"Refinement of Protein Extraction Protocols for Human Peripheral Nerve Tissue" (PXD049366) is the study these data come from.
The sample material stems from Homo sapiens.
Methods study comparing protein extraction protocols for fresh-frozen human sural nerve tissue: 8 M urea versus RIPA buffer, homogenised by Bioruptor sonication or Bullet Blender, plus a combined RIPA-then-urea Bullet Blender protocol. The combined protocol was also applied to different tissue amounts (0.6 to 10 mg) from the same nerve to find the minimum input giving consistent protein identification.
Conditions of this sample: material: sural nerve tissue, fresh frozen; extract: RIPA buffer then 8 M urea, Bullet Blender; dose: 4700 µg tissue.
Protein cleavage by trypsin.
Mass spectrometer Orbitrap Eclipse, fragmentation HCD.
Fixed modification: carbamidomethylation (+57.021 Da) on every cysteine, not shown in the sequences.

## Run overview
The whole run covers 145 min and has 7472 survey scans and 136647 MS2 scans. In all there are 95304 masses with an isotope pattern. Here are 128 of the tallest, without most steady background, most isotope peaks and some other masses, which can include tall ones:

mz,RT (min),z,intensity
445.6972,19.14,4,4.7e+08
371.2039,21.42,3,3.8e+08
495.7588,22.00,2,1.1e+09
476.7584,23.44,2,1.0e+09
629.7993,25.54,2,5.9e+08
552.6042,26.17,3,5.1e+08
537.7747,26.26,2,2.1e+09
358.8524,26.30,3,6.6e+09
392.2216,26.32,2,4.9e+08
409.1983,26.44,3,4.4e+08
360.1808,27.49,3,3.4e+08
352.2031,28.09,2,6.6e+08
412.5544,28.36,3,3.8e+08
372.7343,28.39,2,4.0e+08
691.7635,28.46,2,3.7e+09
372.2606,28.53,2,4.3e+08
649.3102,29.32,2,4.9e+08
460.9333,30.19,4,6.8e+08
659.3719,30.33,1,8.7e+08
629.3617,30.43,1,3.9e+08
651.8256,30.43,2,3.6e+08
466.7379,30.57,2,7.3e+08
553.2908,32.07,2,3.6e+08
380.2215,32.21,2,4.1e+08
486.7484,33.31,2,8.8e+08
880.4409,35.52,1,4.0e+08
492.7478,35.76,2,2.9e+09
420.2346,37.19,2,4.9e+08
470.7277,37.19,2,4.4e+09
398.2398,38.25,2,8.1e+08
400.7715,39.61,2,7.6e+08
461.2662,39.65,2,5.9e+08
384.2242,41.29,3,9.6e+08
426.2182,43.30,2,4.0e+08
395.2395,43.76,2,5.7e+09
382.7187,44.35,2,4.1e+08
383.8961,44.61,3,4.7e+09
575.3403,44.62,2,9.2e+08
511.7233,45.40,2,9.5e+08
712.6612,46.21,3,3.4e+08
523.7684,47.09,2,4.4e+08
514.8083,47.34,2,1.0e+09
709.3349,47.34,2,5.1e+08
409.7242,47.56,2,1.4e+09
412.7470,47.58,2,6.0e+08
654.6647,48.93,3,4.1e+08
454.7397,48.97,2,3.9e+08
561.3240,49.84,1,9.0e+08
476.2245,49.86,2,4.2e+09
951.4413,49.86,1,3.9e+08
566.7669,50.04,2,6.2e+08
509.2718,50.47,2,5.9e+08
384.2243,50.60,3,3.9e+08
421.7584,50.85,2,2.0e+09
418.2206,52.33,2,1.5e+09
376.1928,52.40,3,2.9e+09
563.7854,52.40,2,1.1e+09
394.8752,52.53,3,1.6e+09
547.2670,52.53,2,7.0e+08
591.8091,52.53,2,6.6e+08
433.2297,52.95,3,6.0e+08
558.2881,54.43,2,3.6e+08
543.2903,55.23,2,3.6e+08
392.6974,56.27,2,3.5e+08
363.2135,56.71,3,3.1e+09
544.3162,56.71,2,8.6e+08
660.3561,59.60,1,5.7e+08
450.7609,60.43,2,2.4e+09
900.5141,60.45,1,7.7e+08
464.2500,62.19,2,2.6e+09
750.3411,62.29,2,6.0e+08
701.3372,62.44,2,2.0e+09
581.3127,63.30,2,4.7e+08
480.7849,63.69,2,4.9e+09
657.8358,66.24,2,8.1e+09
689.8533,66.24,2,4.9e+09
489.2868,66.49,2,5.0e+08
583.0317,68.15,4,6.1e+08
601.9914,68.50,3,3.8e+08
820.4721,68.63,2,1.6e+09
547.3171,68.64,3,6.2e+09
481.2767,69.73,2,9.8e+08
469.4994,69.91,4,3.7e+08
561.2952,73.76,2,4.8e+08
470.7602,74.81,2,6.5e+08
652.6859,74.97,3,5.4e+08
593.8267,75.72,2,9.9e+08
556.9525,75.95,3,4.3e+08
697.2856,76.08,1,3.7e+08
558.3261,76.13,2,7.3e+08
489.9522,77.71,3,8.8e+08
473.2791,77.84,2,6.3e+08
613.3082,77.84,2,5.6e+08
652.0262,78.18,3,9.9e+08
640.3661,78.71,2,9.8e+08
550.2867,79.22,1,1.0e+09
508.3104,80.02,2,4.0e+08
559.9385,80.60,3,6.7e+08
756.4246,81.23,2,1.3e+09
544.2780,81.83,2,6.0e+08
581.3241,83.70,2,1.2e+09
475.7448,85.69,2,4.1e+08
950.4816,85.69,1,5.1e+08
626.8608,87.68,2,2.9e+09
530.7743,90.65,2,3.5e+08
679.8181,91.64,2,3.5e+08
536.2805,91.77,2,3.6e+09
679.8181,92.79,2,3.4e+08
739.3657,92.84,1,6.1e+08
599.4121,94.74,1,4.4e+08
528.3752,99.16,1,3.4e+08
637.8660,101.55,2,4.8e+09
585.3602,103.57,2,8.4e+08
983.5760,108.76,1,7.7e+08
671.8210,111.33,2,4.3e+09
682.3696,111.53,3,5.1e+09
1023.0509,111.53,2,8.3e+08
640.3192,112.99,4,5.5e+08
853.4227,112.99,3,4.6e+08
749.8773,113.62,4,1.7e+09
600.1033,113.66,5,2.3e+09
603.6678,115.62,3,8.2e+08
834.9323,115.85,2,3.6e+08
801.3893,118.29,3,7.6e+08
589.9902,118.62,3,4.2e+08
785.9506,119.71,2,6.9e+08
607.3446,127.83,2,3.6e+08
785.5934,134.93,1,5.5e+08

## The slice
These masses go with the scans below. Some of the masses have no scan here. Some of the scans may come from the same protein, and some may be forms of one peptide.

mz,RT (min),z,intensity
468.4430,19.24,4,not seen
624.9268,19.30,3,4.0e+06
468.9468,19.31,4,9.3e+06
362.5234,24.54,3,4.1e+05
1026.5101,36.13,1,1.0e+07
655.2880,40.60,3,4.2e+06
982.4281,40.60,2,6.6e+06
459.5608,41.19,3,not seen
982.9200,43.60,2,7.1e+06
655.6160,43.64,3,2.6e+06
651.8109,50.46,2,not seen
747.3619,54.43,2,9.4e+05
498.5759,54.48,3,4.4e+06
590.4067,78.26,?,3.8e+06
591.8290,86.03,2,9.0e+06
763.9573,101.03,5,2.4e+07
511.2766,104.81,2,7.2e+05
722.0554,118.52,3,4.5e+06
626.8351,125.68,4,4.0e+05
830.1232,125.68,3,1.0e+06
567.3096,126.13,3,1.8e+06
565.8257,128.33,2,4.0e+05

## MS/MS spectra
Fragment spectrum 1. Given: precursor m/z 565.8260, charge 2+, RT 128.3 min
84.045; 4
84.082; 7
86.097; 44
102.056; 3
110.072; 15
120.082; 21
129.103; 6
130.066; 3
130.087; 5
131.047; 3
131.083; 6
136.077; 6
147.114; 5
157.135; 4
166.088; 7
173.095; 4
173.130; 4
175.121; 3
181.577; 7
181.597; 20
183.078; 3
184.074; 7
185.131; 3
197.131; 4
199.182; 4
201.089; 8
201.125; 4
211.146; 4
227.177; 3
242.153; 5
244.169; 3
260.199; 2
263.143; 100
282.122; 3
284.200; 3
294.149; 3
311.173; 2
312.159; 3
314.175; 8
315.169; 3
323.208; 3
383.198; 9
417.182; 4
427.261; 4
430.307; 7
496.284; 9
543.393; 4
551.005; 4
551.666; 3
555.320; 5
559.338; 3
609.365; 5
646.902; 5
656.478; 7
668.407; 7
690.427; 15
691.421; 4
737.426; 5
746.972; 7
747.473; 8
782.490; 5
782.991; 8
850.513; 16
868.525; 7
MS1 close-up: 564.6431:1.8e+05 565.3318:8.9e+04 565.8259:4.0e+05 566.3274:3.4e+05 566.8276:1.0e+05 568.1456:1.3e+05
Peak identities: [(166.09, "y1 +F"), (263.14, "y2 +P"), (201.09, "b2 +EA"), (314.18, "b3 +L"), (427.26, "b4 +L"), (555.32, "b5 +Q"), (668.41, "b6 +I"), (868.53, "b8 +SI"), (183.08, "b2-H2O"), (737.43, "b7-H2O"), (850.51, "b8-H2O"), (102.06, "a1"), (173.10, "a2"), (157.14, "internal AL-CO"), (173.13, "internal IS-CO"), (185.13, "internal AL"), (199.18, "internal LL-CO"), (201.13, "internal IS"), (211.15, "internal IP"), (227.18, "internal LL"), (242.15, "internal LQ"), (84.05, "imm E-H2O"), (86.10, "imm L/I"), (120.08, "imm F")]
First choice: EALLQISIPF
How sure: 99%
Source protein: Protein Niban 2 (NIBAN2, Q96TA1)

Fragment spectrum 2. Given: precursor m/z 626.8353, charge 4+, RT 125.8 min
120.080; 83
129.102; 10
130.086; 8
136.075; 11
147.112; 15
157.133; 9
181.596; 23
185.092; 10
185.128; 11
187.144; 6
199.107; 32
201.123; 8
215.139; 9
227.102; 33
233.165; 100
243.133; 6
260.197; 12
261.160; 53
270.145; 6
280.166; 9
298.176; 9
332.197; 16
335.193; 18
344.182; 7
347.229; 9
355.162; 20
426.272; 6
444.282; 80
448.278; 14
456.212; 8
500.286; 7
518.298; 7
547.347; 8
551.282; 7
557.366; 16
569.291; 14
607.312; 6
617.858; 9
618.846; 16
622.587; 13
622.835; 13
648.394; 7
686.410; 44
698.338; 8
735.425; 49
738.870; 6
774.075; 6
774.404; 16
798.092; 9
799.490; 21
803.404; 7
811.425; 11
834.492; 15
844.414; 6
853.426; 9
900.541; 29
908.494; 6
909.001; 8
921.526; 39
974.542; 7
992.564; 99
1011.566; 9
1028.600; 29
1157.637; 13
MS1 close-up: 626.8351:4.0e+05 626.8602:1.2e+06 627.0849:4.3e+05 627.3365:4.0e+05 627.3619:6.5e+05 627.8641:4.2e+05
Peak identities: [(147.11, "y1 +K"), (260.20, "y2 +I"), (347.23, "y3 +S"), (444.28, "y4 +P"), (557.37, "y5 +I"), (686.41, "y6 +E"), (799.49, "y7 +I"), (900.54, "y8 +T"), (1028.60, "y9 +Q"), (908.49, "y16++"), (185.13, "b2 +IA"), (129.10, "y1-H2O"), (130.09, "y1-NH3"), (426.27, "y4-H2O"), (335.19, "y6-NH3++"), (1011.57, "y9-NH3"), (157.13, "a2"), (280.17, "internal IPS-H2O"), (298.18, "internal IPS"), (344.18, "internal TIE"), (120.08, "imm F"), (909.00, "y16++ M+1")]
First choice: IADFELPTIIVPEQTIEIPSIK, carrying a calcium ion in place of two protons (+37.947 Da) at an undetermined site
How sure: 90%
Source protein: Apolipoprotein B-100 (APOB, P04114)

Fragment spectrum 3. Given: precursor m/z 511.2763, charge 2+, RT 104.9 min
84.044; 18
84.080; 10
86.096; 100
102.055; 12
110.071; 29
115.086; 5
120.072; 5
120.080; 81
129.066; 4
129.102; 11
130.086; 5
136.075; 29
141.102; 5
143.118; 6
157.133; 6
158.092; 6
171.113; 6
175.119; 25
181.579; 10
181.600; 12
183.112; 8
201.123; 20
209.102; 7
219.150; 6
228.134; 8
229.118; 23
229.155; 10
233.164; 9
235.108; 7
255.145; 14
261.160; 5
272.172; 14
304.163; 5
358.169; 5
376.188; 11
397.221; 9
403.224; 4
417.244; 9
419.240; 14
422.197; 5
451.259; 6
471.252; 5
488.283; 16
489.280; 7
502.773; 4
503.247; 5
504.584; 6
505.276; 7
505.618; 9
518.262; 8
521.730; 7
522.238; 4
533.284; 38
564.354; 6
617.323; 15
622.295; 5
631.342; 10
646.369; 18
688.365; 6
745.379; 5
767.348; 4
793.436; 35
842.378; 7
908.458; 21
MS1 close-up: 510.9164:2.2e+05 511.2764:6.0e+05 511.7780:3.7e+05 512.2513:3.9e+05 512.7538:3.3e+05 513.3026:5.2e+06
Peak identities: [(175.12, "y1 +R"), (272.17, "y2 +P"), (419.24, "y3 +F"), (533.28, "y4 +N"), (646.37, "y5 +L"), (793.44, "y6 +F"), (397.22, "y6++"), (908.46, "y7 +D"), (229.12, "b2 +ID"), (376.19, "b3 +F"), (158.09, "y1-NH3"), (255.15, "y2-NH3"), (201.12, "a2"), (228.13, "internal LN"), (233.16, "internal FL-CO"), (261.16, "internal FL"), (86.10, "imm L/I"), (120.08, "imm F")]
First choice: IDFLNFPR
How sure: 99%
Source protein: Apolipoprotein B-100 (APOB, P04114)

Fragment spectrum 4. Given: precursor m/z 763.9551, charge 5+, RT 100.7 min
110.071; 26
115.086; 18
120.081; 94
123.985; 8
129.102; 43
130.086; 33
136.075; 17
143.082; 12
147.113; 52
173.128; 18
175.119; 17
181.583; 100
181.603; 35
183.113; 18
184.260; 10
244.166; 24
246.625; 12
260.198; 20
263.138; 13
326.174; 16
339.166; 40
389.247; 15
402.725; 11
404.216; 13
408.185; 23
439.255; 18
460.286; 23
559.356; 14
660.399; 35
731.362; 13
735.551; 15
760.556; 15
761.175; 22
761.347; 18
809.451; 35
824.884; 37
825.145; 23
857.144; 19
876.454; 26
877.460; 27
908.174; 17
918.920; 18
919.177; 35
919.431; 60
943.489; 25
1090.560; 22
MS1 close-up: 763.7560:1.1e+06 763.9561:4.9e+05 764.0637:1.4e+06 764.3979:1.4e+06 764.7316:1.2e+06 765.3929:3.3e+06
Peak identities: none made
First choice: unidentified

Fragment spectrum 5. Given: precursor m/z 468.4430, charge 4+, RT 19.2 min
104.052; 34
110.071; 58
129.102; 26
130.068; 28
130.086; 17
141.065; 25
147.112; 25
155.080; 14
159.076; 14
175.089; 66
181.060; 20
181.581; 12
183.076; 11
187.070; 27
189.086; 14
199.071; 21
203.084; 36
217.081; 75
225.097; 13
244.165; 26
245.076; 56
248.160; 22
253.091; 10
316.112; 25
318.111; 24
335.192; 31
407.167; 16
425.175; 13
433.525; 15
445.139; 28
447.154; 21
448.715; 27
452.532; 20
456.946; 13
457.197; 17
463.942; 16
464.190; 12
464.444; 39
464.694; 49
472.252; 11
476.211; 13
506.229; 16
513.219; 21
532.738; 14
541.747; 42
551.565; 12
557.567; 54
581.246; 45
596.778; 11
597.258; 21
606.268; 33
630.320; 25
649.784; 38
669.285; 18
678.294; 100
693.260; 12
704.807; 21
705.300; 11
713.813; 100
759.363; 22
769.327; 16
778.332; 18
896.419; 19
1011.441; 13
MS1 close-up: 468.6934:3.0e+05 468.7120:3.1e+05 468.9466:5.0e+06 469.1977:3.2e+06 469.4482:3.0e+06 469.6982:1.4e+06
Peak identities: [(147.11, "y1 +K"), (248.16, "y2 +T"), (335.19, "y3 +S"), (472.25, "y4 +H"), (630.32, "y6 +GT"), (759.36, "y7 +E"), (896.42, "y8 +H"), (448.72, "y8++"), (1011.44, "y9 +D"), (506.23, "y9++"), (541.75, "y10++ +A"), (606.27, "y11++ +E"), (649.78, "y12++ +S"), (433.53, "y12+++"), (678.29, "y13++ +G"), (452.53, "y13+++"), (713.81, "y14++ +A"), (476.21, "y14+++"), (778.33, "y15++ +E"), (551.57, "y16+++ +D(-h2o)"), (445.14, "b4"), (129.10, "y1-H2O"), (130.09, "y1-NH3"), (532.74, "y10-H2O++"), (597.26, "y11-H2O++"), (669.29, "y13-H2O++"), (704.81, "y14-H2O++"), (705.30, "y14-NH3++"), (769.33, "y15-H2O++"), (155.08, "b2-CH4SO"), (463.94, "parent-H2O++++"), (464.19, "parent-NH3++++"), (141.07, "internal GT-H2O"), (159.08, "internal GT"), (187.07, "internal AD"), (189.09, "internal ST"), (199.07, "internal SE-H2O"), (217.08, "internal SE"), (225.10, "internal HS"), (253.09, "internal DH"), (316.11, "internal EAD"), (425.18, "internal HEGT"), (104.05, "imm M"), (110.07, "imm H")]
First choice: M(ox)AD(-h2o)EAGSEADHEGTHSTK
How sure: 65%
Competing matches: M(ox)ADE(-h2o)AGSEADHEGTHSTK, 20%
The site of the modification is ambiguous.
Source protein: Fibrinogen alpha chain (FGA, P02671)

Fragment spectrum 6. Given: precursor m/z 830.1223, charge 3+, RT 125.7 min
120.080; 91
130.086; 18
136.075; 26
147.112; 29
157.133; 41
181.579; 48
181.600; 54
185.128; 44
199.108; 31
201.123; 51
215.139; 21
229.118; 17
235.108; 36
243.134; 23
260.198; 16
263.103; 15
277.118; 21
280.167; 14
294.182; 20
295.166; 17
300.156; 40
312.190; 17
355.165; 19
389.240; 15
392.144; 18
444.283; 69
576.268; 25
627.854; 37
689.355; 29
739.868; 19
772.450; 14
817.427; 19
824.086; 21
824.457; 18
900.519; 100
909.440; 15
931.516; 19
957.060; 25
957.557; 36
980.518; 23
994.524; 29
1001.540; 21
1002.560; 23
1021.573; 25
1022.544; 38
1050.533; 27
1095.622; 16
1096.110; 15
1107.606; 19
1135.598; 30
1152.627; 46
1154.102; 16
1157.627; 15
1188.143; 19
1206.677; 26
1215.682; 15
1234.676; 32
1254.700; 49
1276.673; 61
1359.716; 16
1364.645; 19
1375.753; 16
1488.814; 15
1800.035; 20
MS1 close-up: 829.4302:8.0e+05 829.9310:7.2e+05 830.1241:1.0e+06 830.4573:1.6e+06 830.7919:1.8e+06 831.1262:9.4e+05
Peak identities: none made
First choice: no confident match

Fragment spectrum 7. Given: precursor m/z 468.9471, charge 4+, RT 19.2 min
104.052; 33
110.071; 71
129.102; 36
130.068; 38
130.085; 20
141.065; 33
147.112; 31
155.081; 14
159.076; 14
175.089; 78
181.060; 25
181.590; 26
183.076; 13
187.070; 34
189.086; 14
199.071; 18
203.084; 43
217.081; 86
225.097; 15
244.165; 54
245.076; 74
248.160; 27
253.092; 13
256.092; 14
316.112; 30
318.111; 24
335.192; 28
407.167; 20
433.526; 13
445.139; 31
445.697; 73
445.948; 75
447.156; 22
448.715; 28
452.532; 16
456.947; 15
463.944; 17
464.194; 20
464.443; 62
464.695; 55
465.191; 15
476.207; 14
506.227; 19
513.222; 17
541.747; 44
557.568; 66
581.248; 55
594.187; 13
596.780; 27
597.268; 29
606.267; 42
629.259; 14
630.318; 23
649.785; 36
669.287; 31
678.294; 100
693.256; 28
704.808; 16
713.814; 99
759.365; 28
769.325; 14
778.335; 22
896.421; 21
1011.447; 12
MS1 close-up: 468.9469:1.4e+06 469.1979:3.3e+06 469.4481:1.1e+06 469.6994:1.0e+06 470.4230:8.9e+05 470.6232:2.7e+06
Peak identities: [(147.11, "y1 +K"), (248.16, "y2 +T"), (335.19, "y3 +S"), (630.32, "y6 +GTH"), (759.37, "y7 +E"), (896.42, "y8 +H"), (448.72, "y8++"), (1011.45, "y9 +D"), (506.23, "y9++"), (541.75, "y10++ +A"), (606.27, "y11++ +E"), (649.79, "y12++ +S"), (433.53, "y12+++"), (678.29, "y13++ +G"), (452.53, "y13+++"), (713.81, "y14++ +A"), (476.21, "y14+++"), (778.34, "y15++ +E"), (557.57, "y16+++ +D"), (581.25, "y17+++ +A"), (203.08, "b2 +MA"), (318.11, "b3 +D"), (447.16, "b4 +E"), (129.10, "y1-H2O"), (130.09, "y1-NH3"), (597.27, "y11-H2O++"), (669.29, "y13-H2O++"), (704.81, "y14-H2O++"), (769.33, "y15-H2O++"), (175.09, "a2"), (464.44, "parent-H2O++++"), (464.70, "parent-NH3++++"), (141.07, "internal GT-H2O"), (159.08, "internal GT"), (187.07, "internal AD"), (189.09, "internal ST"), (199.07, "internal SE-H2O"), (217.08, "internal SE"), (225.10, "internal HS"), (245.08, "internal DE"), (253.09, "internal DH"), (316.11, "internal ADE"), (104.05, "imm M"), (110.07, "imm H")]
First choice: MADEAGSEADHEGTHSTK
How sure: 99%
Source protein: Fibrinogen alpha chain (FGA, P02671)

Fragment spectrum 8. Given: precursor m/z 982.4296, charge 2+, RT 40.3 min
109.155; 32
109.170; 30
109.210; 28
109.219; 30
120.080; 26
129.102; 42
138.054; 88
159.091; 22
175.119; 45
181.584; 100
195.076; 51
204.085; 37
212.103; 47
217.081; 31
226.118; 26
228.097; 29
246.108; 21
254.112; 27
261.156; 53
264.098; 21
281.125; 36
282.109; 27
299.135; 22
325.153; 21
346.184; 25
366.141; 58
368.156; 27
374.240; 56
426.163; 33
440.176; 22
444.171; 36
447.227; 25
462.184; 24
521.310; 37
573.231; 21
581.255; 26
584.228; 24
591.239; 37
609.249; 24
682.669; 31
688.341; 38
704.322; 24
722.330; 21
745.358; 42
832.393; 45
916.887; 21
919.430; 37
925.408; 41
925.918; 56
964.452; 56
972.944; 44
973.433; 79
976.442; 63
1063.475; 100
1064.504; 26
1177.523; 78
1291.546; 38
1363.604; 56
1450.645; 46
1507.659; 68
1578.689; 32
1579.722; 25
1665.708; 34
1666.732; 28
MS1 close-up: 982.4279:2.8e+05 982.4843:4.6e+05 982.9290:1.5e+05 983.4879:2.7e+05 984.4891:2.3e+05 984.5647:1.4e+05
Peak identities: [(175.12, "y1 +R"), (346.18, "y3 +GN"), (447.23, "y4 +T"), (688.34, "y7 +PGS"), (745.36, "y8 +G"), (832.39, "y9 +S"), (919.43, "y10 +S"), (976.44, "y11 +G"), (1063.48, "y12 +S"), (1177.52, "y13 +N"), (1363.60, "y14 +W"), (1450.65, "y15 +S"), (1507.66, "y16 +G"), (1578.69, "y17 +A"), (1665.71, "y18 +S"), (925.41, "y20++ +PS"), (212.10, "b2 +NP"), (299.14, "b3 +S"), (916.89, "y20-NH3++"), (195.08, "b2-NH3"), (281.13, "b3-H2O"), (282.11, "b3-NH3"), (368.16, "b4-H2O"), (440.18, "b5-NH3"), (584.23, "b7-NH3"), (973.43, "parent-H2O++"), (228.10, "internal SSA-H2O"), (246.11, "internal SSA"), (159.09, "imm W"), (925.92, "y20++ M+1")]
First choice: NPSSAGSWNSGSSGPGSTGNR
How sure: 99%
Source protein: Fibrinogen alpha chain (FGA, P02671)

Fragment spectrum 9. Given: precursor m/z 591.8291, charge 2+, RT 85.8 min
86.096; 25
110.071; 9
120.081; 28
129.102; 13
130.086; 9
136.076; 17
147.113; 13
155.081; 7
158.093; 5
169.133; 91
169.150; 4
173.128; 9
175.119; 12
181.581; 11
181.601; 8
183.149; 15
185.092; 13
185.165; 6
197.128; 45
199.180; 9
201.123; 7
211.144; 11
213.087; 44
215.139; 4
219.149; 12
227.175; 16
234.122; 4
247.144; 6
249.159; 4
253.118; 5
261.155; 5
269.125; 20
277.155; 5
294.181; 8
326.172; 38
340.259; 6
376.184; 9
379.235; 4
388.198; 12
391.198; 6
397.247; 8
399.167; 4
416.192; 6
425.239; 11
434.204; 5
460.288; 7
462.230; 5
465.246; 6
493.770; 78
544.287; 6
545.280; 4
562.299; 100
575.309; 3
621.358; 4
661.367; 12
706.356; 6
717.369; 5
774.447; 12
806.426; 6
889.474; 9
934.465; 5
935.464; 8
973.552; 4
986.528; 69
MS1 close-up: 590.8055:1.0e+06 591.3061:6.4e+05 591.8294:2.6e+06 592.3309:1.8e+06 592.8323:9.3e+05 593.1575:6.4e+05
Peak identities: [(147.11, "y1 +K"), (465.25, "y4 +GNF"), (562.30, "y5 +P"), (661.37, "y6 +V"), (774.45, "y7 +L"), (986.53, "y9 +PD"), (493.77, "y9++"), (197.13, "b2 +PV"), (294.18, "b3 +P"), (621.36, "b6 +DLV"), (889.47, "b9 +PGN"), (129.10, "y1-H2O"), (130.09, "y1-NH3"), (277.16, "y2-NH3"), (391.20, "b4-H2O"), (169.13, "a2"), (155.08, "internal PG"), (185.09, "internal PD-CO"), (213.09, "internal PD"), (269.13, "internal PGN"), (326.17, "internal PDL"), (416.19, "internal PGNF"), (425.24, "internal VPDL"), (86.10, "imm L/I"), (120.08, "imm F")]
First choice: PVPDLVPGNFK
How sure: 99%
Source protein: Fibrinogen alpha chain (FGA, P02671)

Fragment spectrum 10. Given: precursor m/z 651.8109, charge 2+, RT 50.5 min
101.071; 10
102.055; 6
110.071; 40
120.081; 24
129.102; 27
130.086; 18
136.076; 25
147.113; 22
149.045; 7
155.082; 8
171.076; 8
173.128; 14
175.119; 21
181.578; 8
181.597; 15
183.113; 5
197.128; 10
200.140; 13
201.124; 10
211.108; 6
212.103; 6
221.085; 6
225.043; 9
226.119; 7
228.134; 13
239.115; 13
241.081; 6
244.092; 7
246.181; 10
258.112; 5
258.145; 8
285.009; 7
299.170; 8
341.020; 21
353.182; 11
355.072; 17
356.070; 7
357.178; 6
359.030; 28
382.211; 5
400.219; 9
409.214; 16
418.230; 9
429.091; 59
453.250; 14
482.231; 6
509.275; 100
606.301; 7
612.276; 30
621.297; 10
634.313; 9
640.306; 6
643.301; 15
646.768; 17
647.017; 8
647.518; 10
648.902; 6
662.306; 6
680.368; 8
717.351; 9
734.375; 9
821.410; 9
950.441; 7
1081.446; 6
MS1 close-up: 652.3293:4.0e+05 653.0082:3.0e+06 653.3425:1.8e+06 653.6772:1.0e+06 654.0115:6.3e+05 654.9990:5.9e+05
Peak identities: [(147.11, "y1 +K"), (246.18, "y2 +V"), (418.23, "y4 +GD"), (734.38, "y7 +QTS"), (950.44, "y9 +ES"), (353.18, "b3 +(pyro)-QLQ"), (129.10, "y1-H2O"), (130.09, "y1-NH3"), (400.22, "y4-H2O"), (197.13, "a2"), (643.30, "parent-NH3++"), (101.07, "imm Q"), (102.06, "imm E")]
First choice: (pyro)-QLQESQTSGDVK
How sure: 99%
Source protein: Dystonin (DST, Q03001)

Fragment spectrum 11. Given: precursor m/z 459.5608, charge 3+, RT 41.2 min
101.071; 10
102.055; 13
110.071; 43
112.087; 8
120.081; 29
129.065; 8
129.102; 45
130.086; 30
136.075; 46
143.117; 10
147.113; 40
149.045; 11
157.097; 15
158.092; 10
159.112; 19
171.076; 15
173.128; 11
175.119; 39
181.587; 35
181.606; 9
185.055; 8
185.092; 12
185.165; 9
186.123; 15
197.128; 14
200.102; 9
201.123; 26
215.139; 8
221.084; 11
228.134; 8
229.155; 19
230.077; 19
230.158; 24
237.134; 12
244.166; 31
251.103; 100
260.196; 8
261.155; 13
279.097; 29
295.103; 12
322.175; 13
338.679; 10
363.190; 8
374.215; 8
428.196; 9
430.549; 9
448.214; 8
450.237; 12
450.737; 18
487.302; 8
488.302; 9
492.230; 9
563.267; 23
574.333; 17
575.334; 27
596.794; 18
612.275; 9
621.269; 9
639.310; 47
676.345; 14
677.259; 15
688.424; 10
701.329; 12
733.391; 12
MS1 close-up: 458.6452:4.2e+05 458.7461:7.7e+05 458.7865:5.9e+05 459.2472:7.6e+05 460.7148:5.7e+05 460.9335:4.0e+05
Peak identities: [(147.11, "y1 +K"), (363.19, "y3 +SE"), (492.23, "y4 +E"), (563.27, "y5 +A"), (676.35, "y6 +L"), (338.68, "y6++"), (639.31, "y11++"), (237.13, "b2 +VH"), (701.33, "b6"), (129.10, "y1-H2O"), (130.09, "y1-NH3"), (612.28, "b5-H2O"), (102.06, "imm E"), (110.07, "imm H"), (136.08, "imm Y")]
First choice: VHYETALAESEK
How sure: 99%
Source protein: Dystonin (DST, Q03001)

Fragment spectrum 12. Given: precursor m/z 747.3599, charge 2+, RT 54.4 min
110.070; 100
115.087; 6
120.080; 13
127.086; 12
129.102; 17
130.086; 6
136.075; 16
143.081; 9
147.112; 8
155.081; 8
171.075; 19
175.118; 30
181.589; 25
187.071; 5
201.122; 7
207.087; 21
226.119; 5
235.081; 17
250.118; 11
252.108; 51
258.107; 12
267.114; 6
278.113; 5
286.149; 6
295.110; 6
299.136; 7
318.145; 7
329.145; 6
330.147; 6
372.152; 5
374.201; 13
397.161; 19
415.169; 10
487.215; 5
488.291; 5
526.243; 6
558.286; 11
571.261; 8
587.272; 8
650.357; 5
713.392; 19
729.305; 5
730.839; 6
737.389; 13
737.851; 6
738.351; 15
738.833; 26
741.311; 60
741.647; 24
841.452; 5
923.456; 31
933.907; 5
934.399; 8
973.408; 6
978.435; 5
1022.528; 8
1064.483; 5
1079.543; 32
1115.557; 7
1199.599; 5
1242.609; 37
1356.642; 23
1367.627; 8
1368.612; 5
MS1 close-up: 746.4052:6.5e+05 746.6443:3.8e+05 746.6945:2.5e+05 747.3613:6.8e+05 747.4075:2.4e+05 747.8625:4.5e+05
Peak identities: [(175.12, "y1 +R"), (650.36, "y5"), (737.39, "y6 +S"), (923.46, "y8 +GE"), (1022.53, "y9 +V"), (1079.54, "y10 +G"), (1242.61, "y11 +Y"), (1356.64, "y12 +N"), (252.11, "b2 +HN"), (415.17, "b3 +Y"), (571.26, "b5 +GV"), (286.15, "y2-NH3"), (235.08, "b2-NH3"), (397.16, "b3-H2O"), (973.41, "b9-H2O"), (487.22, "b9-H2O++"), (587.27, "b11-H2O++"), (738.35, "parent-H2O++"), (738.83, "parent-NH3++"), (187.07, "internal GE"), (201.12, "internal TV"), (250.12, "internal NY-CO"), (278.11, "internal NY"), (110.07, "imm H"), (120.08, "imm F"), (136.08, "imm Y")]
First choice: HNYGVGESFTVQR
How sure: 99%
Source protein: HLA class II histocompatibility antigen, DR beta 3 chain (HLA-DRB3, P79483) (or a close relative)

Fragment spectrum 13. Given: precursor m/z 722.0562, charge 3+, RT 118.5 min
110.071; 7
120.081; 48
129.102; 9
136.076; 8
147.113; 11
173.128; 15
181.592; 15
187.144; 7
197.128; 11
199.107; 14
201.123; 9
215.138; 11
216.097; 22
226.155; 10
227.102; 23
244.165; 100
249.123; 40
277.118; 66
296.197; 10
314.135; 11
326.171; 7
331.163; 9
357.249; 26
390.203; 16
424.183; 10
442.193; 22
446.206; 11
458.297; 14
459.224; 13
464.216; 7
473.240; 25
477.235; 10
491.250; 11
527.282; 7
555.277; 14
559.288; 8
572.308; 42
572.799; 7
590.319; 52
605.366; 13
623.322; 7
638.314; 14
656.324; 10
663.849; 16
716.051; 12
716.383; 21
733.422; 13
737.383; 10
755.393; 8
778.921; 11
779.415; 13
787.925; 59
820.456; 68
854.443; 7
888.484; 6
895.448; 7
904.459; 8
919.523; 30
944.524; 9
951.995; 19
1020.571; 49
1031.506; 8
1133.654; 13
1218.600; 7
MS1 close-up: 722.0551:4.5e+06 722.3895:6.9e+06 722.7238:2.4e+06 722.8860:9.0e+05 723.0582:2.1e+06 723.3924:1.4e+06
Peak identities: [(147.11, "y1 +K"), (244.17, "y2 +P"), (357.25, "y3 +L"), (458.30, "y4 +T"), (605.37, "y5 +F"), (733.42, "y6 +Q"), (820.46, "y7 +S"), (919.52, "y8 +V"), (1020.57, "y9 +T"), (1133.65, "y10 +L"), (787.93, "y14++"), (944.52, "y17++ +ITV"), (277.12, "b2 +FE"), (390.20, "b3 +I"), (491.25, "b4 +T"), (590.32, "b5 +V"), (1031.51, "b9"), (129.10, "y1-H2O"), (226.16, "y2-H2O"), (778.92, "y14-H2O++"), (779.42, "y14-NH3++"), (473.24, "b4-H2O"), (572.31, "b5-H2O"), (249.12, "a2"), (716.05, "parent-H2O+++"), (716.38, "parent-NH3+++"), (173.13, "internal TV-CO"), (187.14, "internal IT-CO"), (197.13, "internal VP"), (199.11, "internal PE-CO"), (201.12, "internal TV"), (215.14, "internal IT"), (216.10, "internal SQ"), (227.10, "internal PE"), (314.14, "internal PES"), (326.17, "internal VPE"), (442.19, "internal PESQ"), (464.22, "internal SQFT"), (555.28, "internal PESQL"), (656.32, "internal PESQLT"), (120.08, "imm F")]
First choice: FEITVPESQLTVSQFTLPK
How sure: 99%
Source protein: Apolipoprotein B-100 (APOB, P04114)

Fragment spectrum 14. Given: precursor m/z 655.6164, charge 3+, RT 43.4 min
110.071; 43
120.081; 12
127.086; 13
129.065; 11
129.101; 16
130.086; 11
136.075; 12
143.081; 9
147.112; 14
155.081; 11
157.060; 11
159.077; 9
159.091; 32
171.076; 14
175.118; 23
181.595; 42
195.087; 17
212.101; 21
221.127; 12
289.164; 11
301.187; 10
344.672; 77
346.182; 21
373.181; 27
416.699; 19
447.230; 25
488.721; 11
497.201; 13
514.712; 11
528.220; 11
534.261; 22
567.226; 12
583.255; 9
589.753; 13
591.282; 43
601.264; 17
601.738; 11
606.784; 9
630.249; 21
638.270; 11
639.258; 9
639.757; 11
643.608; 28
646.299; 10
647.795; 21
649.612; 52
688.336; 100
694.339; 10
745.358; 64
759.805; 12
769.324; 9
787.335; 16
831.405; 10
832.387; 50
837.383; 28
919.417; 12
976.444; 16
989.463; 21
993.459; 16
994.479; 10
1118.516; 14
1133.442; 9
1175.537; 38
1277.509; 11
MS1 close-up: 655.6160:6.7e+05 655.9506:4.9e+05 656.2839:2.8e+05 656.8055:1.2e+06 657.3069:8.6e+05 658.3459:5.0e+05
Compared with scan 8, this peptide measures about 0.98 Da heavier. Recurring here: scan 8's y1, y3, y4, y7, y8, y9, y10 and y11.
Peak identities: [(175.12, "y1 +R"), (289.16, "y2 +N"), (346.18, "y3 +G"), (447.23, "y4 +T"), (534.26, "y5 +S"), (591.28, "y6 +G"), (688.34, "y7 +P"), (344.67, "y7++"), (745.36, "y8 +G"), (373.18, "y8++"), (832.39, "y9 +S"), (416.70, "y9++"), (919.42, "y10 +S"), (976.44, "y11 +G"), (488.72, "y11++"), (589.75, "y13++ +N(deam)S"), (212.10, "b2 +NP"), (601.26, "b7"), (787.34, "b8 +W"), (1133.44, "b12"), (1277.51, "b14 +SG"), (497.20, "b6-NH3"), (769.32, "b8-H2O"), (649.61, "parent-H2O+++"), (127.09, "internal GP-CO"), (129.07, "internal AG"), (155.08, "internal GP"), (159.08, "internal SA"), (159.09, "imm W")]
First choice: NPSSAGSWN(deam)SGSSGPGSTGNR
How sure: 95%
Source protein: Fibrinogen alpha chain (FGA, P02671)

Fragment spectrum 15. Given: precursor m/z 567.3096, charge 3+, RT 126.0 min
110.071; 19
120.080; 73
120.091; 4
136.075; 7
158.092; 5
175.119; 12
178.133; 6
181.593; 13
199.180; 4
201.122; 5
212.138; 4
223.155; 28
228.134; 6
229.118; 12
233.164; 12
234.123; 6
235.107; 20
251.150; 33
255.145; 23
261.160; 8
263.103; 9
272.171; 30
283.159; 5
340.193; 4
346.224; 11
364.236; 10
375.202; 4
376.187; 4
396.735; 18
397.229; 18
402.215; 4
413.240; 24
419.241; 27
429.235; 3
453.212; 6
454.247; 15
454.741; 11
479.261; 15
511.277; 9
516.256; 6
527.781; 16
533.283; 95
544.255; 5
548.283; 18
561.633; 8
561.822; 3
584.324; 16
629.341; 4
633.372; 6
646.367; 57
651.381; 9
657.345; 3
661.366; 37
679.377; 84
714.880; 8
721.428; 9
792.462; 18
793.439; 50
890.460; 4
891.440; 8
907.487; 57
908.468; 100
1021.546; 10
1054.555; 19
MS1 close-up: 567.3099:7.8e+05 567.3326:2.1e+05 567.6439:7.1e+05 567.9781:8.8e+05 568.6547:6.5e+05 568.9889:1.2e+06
Compared with scan 3, the neutral mass is about 678.37 Da heavier. Recurring here: that scan's y1, y2, y3, y4, y5, y6 and y7. Moved by the same mass: scan 3's b2 to 907.49 (b8 here), b3 to 1054.56 (b9 here).
Peak identities: [(175.12, "y1 +R"), (272.17, "y2 +P"), (419.24, "y3 +F"), (533.28, "y4 +N"), (646.37, "y5 +L"), (793.44, "y6 +F"), (908.47, "y7 +D"), (1021.55, "y8 +I"), (511.28, "y8++"), (251.15, "b2 +HL"), (364.24, "b3 +I"), (479.26, "b4 +D"), (679.38, "b6 +SL"), (340.19, "b6++"), (792.46, "b7 +I"), (396.74, "b7++"), (907.49, "b8 +D"), (454.25, "b8++"), (1054.56, "b9 +F"), (527.78, "b9++"), (584.32, "b10++ +L"), (714.88, "b12++ +NF"), (158.09, "y1-NH3"), (255.15, "y2-NH3"), (402.22, "y3-NH3"), (516.26, "y4-NH3"), (629.34, "y5-NH3"), (890.46, "y7-H2O"), (891.44, "y7-NH3"), (346.22, "b3-H2O"), (548.28, "b5-H2O"), (661.37, "b6-H2O"), (223.16, "a2"), (651.38, "a6"), (561.63, "parent-NH3+++"), (201.12, "internal SL"), (228.13, "internal LN"), (229.12, "internal ID"), (233.16, "internal FL-CO"), (235.11, "internal DF-CO"), (261.16, "internal FL"), (263.10, "internal DF"), (375.20, "internal FLN"), (376.19, "internal IDF"), (429.24, "internal LIDS"), (110.07, "imm H"), (120.08, "imm F")]
First choice: HLIDSLIDFLNFPR
How sure: 99%
Source protein: Apolipoprotein B-100 (APOB, P04114)

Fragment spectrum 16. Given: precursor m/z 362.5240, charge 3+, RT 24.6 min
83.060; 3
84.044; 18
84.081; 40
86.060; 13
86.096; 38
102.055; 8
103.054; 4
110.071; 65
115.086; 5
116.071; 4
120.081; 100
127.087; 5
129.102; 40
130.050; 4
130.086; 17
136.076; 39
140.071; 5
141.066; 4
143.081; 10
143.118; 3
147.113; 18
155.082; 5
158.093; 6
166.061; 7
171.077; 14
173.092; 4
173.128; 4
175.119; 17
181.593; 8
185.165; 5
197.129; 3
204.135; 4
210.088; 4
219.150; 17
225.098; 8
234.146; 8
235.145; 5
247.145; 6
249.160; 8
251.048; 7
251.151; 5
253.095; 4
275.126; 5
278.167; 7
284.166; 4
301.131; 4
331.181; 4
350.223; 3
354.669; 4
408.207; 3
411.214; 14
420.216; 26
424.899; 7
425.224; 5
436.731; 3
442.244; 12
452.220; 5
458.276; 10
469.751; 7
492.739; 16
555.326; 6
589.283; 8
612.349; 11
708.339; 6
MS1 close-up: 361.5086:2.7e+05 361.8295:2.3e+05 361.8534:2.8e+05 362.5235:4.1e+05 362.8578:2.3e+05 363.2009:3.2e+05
Peak identities: [(147.11, "y1 +K"), (234.15, "y2 +S"), (452.22, "y4 +SM"), (589.28, "y5 +H"), (420.22, "y7++ +IH"), (469.75, "y8++ +V"), (247.15, "b2 +FV"), (129.10, "y1-H2O"), (130.09, "y1-NH3"), (354.67, "y6-H2O++"), (411.21, "y7-H2O++"), (219.15, "a2"), (225.10, "internal HS"), (251.15, "internal IH"), (275.13, "internal HH"), (350.22, "internal VIH"), (84.08, "imm K-NH3"), (86.10, "imm L/I"), (110.07, "imm H"), (120.08, "imm F")]
First choice: FVIHHSMSK
How sure: 99%
Source protein: ATP-dependent DNA helicase Q1 (RECQL, P46063)

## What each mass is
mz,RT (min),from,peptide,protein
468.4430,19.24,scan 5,M(ox)AD(-h2o)EAGSEADHEGTHSTK (site uncertain),FGA
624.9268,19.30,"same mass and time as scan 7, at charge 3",MADEAGSEADHEGTHSTK,FGA
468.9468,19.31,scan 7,MADEAGSEADHEGTHSTK,FGA
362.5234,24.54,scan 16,FVIHHSMSK,RECQL
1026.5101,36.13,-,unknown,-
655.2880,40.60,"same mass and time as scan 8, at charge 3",NPSSAGSWNSGSSGPGSTGNR,FGA
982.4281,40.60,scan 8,NPSSAGSWNSGSSGPGSTGNR,FGA
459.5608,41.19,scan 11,VHYETALAESEK,DST
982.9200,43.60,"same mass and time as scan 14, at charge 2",NPSSAGSWN(deam)SGSSGPGSTGNR,FGA
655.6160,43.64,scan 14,NPSSAGSWN(deam)SGSSGPGSTGNR,FGA
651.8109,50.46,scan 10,(pyro)-QLQESQTSGDVK,DST
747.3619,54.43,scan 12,HNYGVGESFTVQR,HLA-DRB3 (or a close relative)
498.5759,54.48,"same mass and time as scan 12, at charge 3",HNYGVGESFTVQR,HLA-DRB3 (or a close relative)
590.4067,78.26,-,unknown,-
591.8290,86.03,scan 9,PVPDLVPGNFK,FGA
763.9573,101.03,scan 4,unknown,-
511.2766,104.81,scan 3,IDFLNFPR,APOB
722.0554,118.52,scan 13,FEITVPESQLTVSQFTLPK,APOB
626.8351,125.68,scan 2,IADFELPTIIVPEQTIEIPSIK with a calcium ion in place of two protons (+37.947 Da); the site is not settled,APOB
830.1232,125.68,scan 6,unknown,-
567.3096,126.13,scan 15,HLIDSLIDFLNFPR,APOB
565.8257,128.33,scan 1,EALLQISIPF,NIBAN2

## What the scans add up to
- Scans 2, 3, 13 and 15: 4 peptides of Apolipoprotein B-100 (APOB, P04114). These scans cover residues 3811-3829, 3847-3868 and 4188-4201 of its 4563 residues.
- Scans 5, 7, 8, 9 and 14: 3 peptides of Fibrinogen alpha chain (FGA, P02671). These scans cover residues 228-238, 288-308 and 603-620 of its 866 residues.
- Scans 10 and 11: 2 peptides of Dystonin (DST, Q03001). These scans cover residues 1535-1546 and 3902-3913 of its 7570 residues.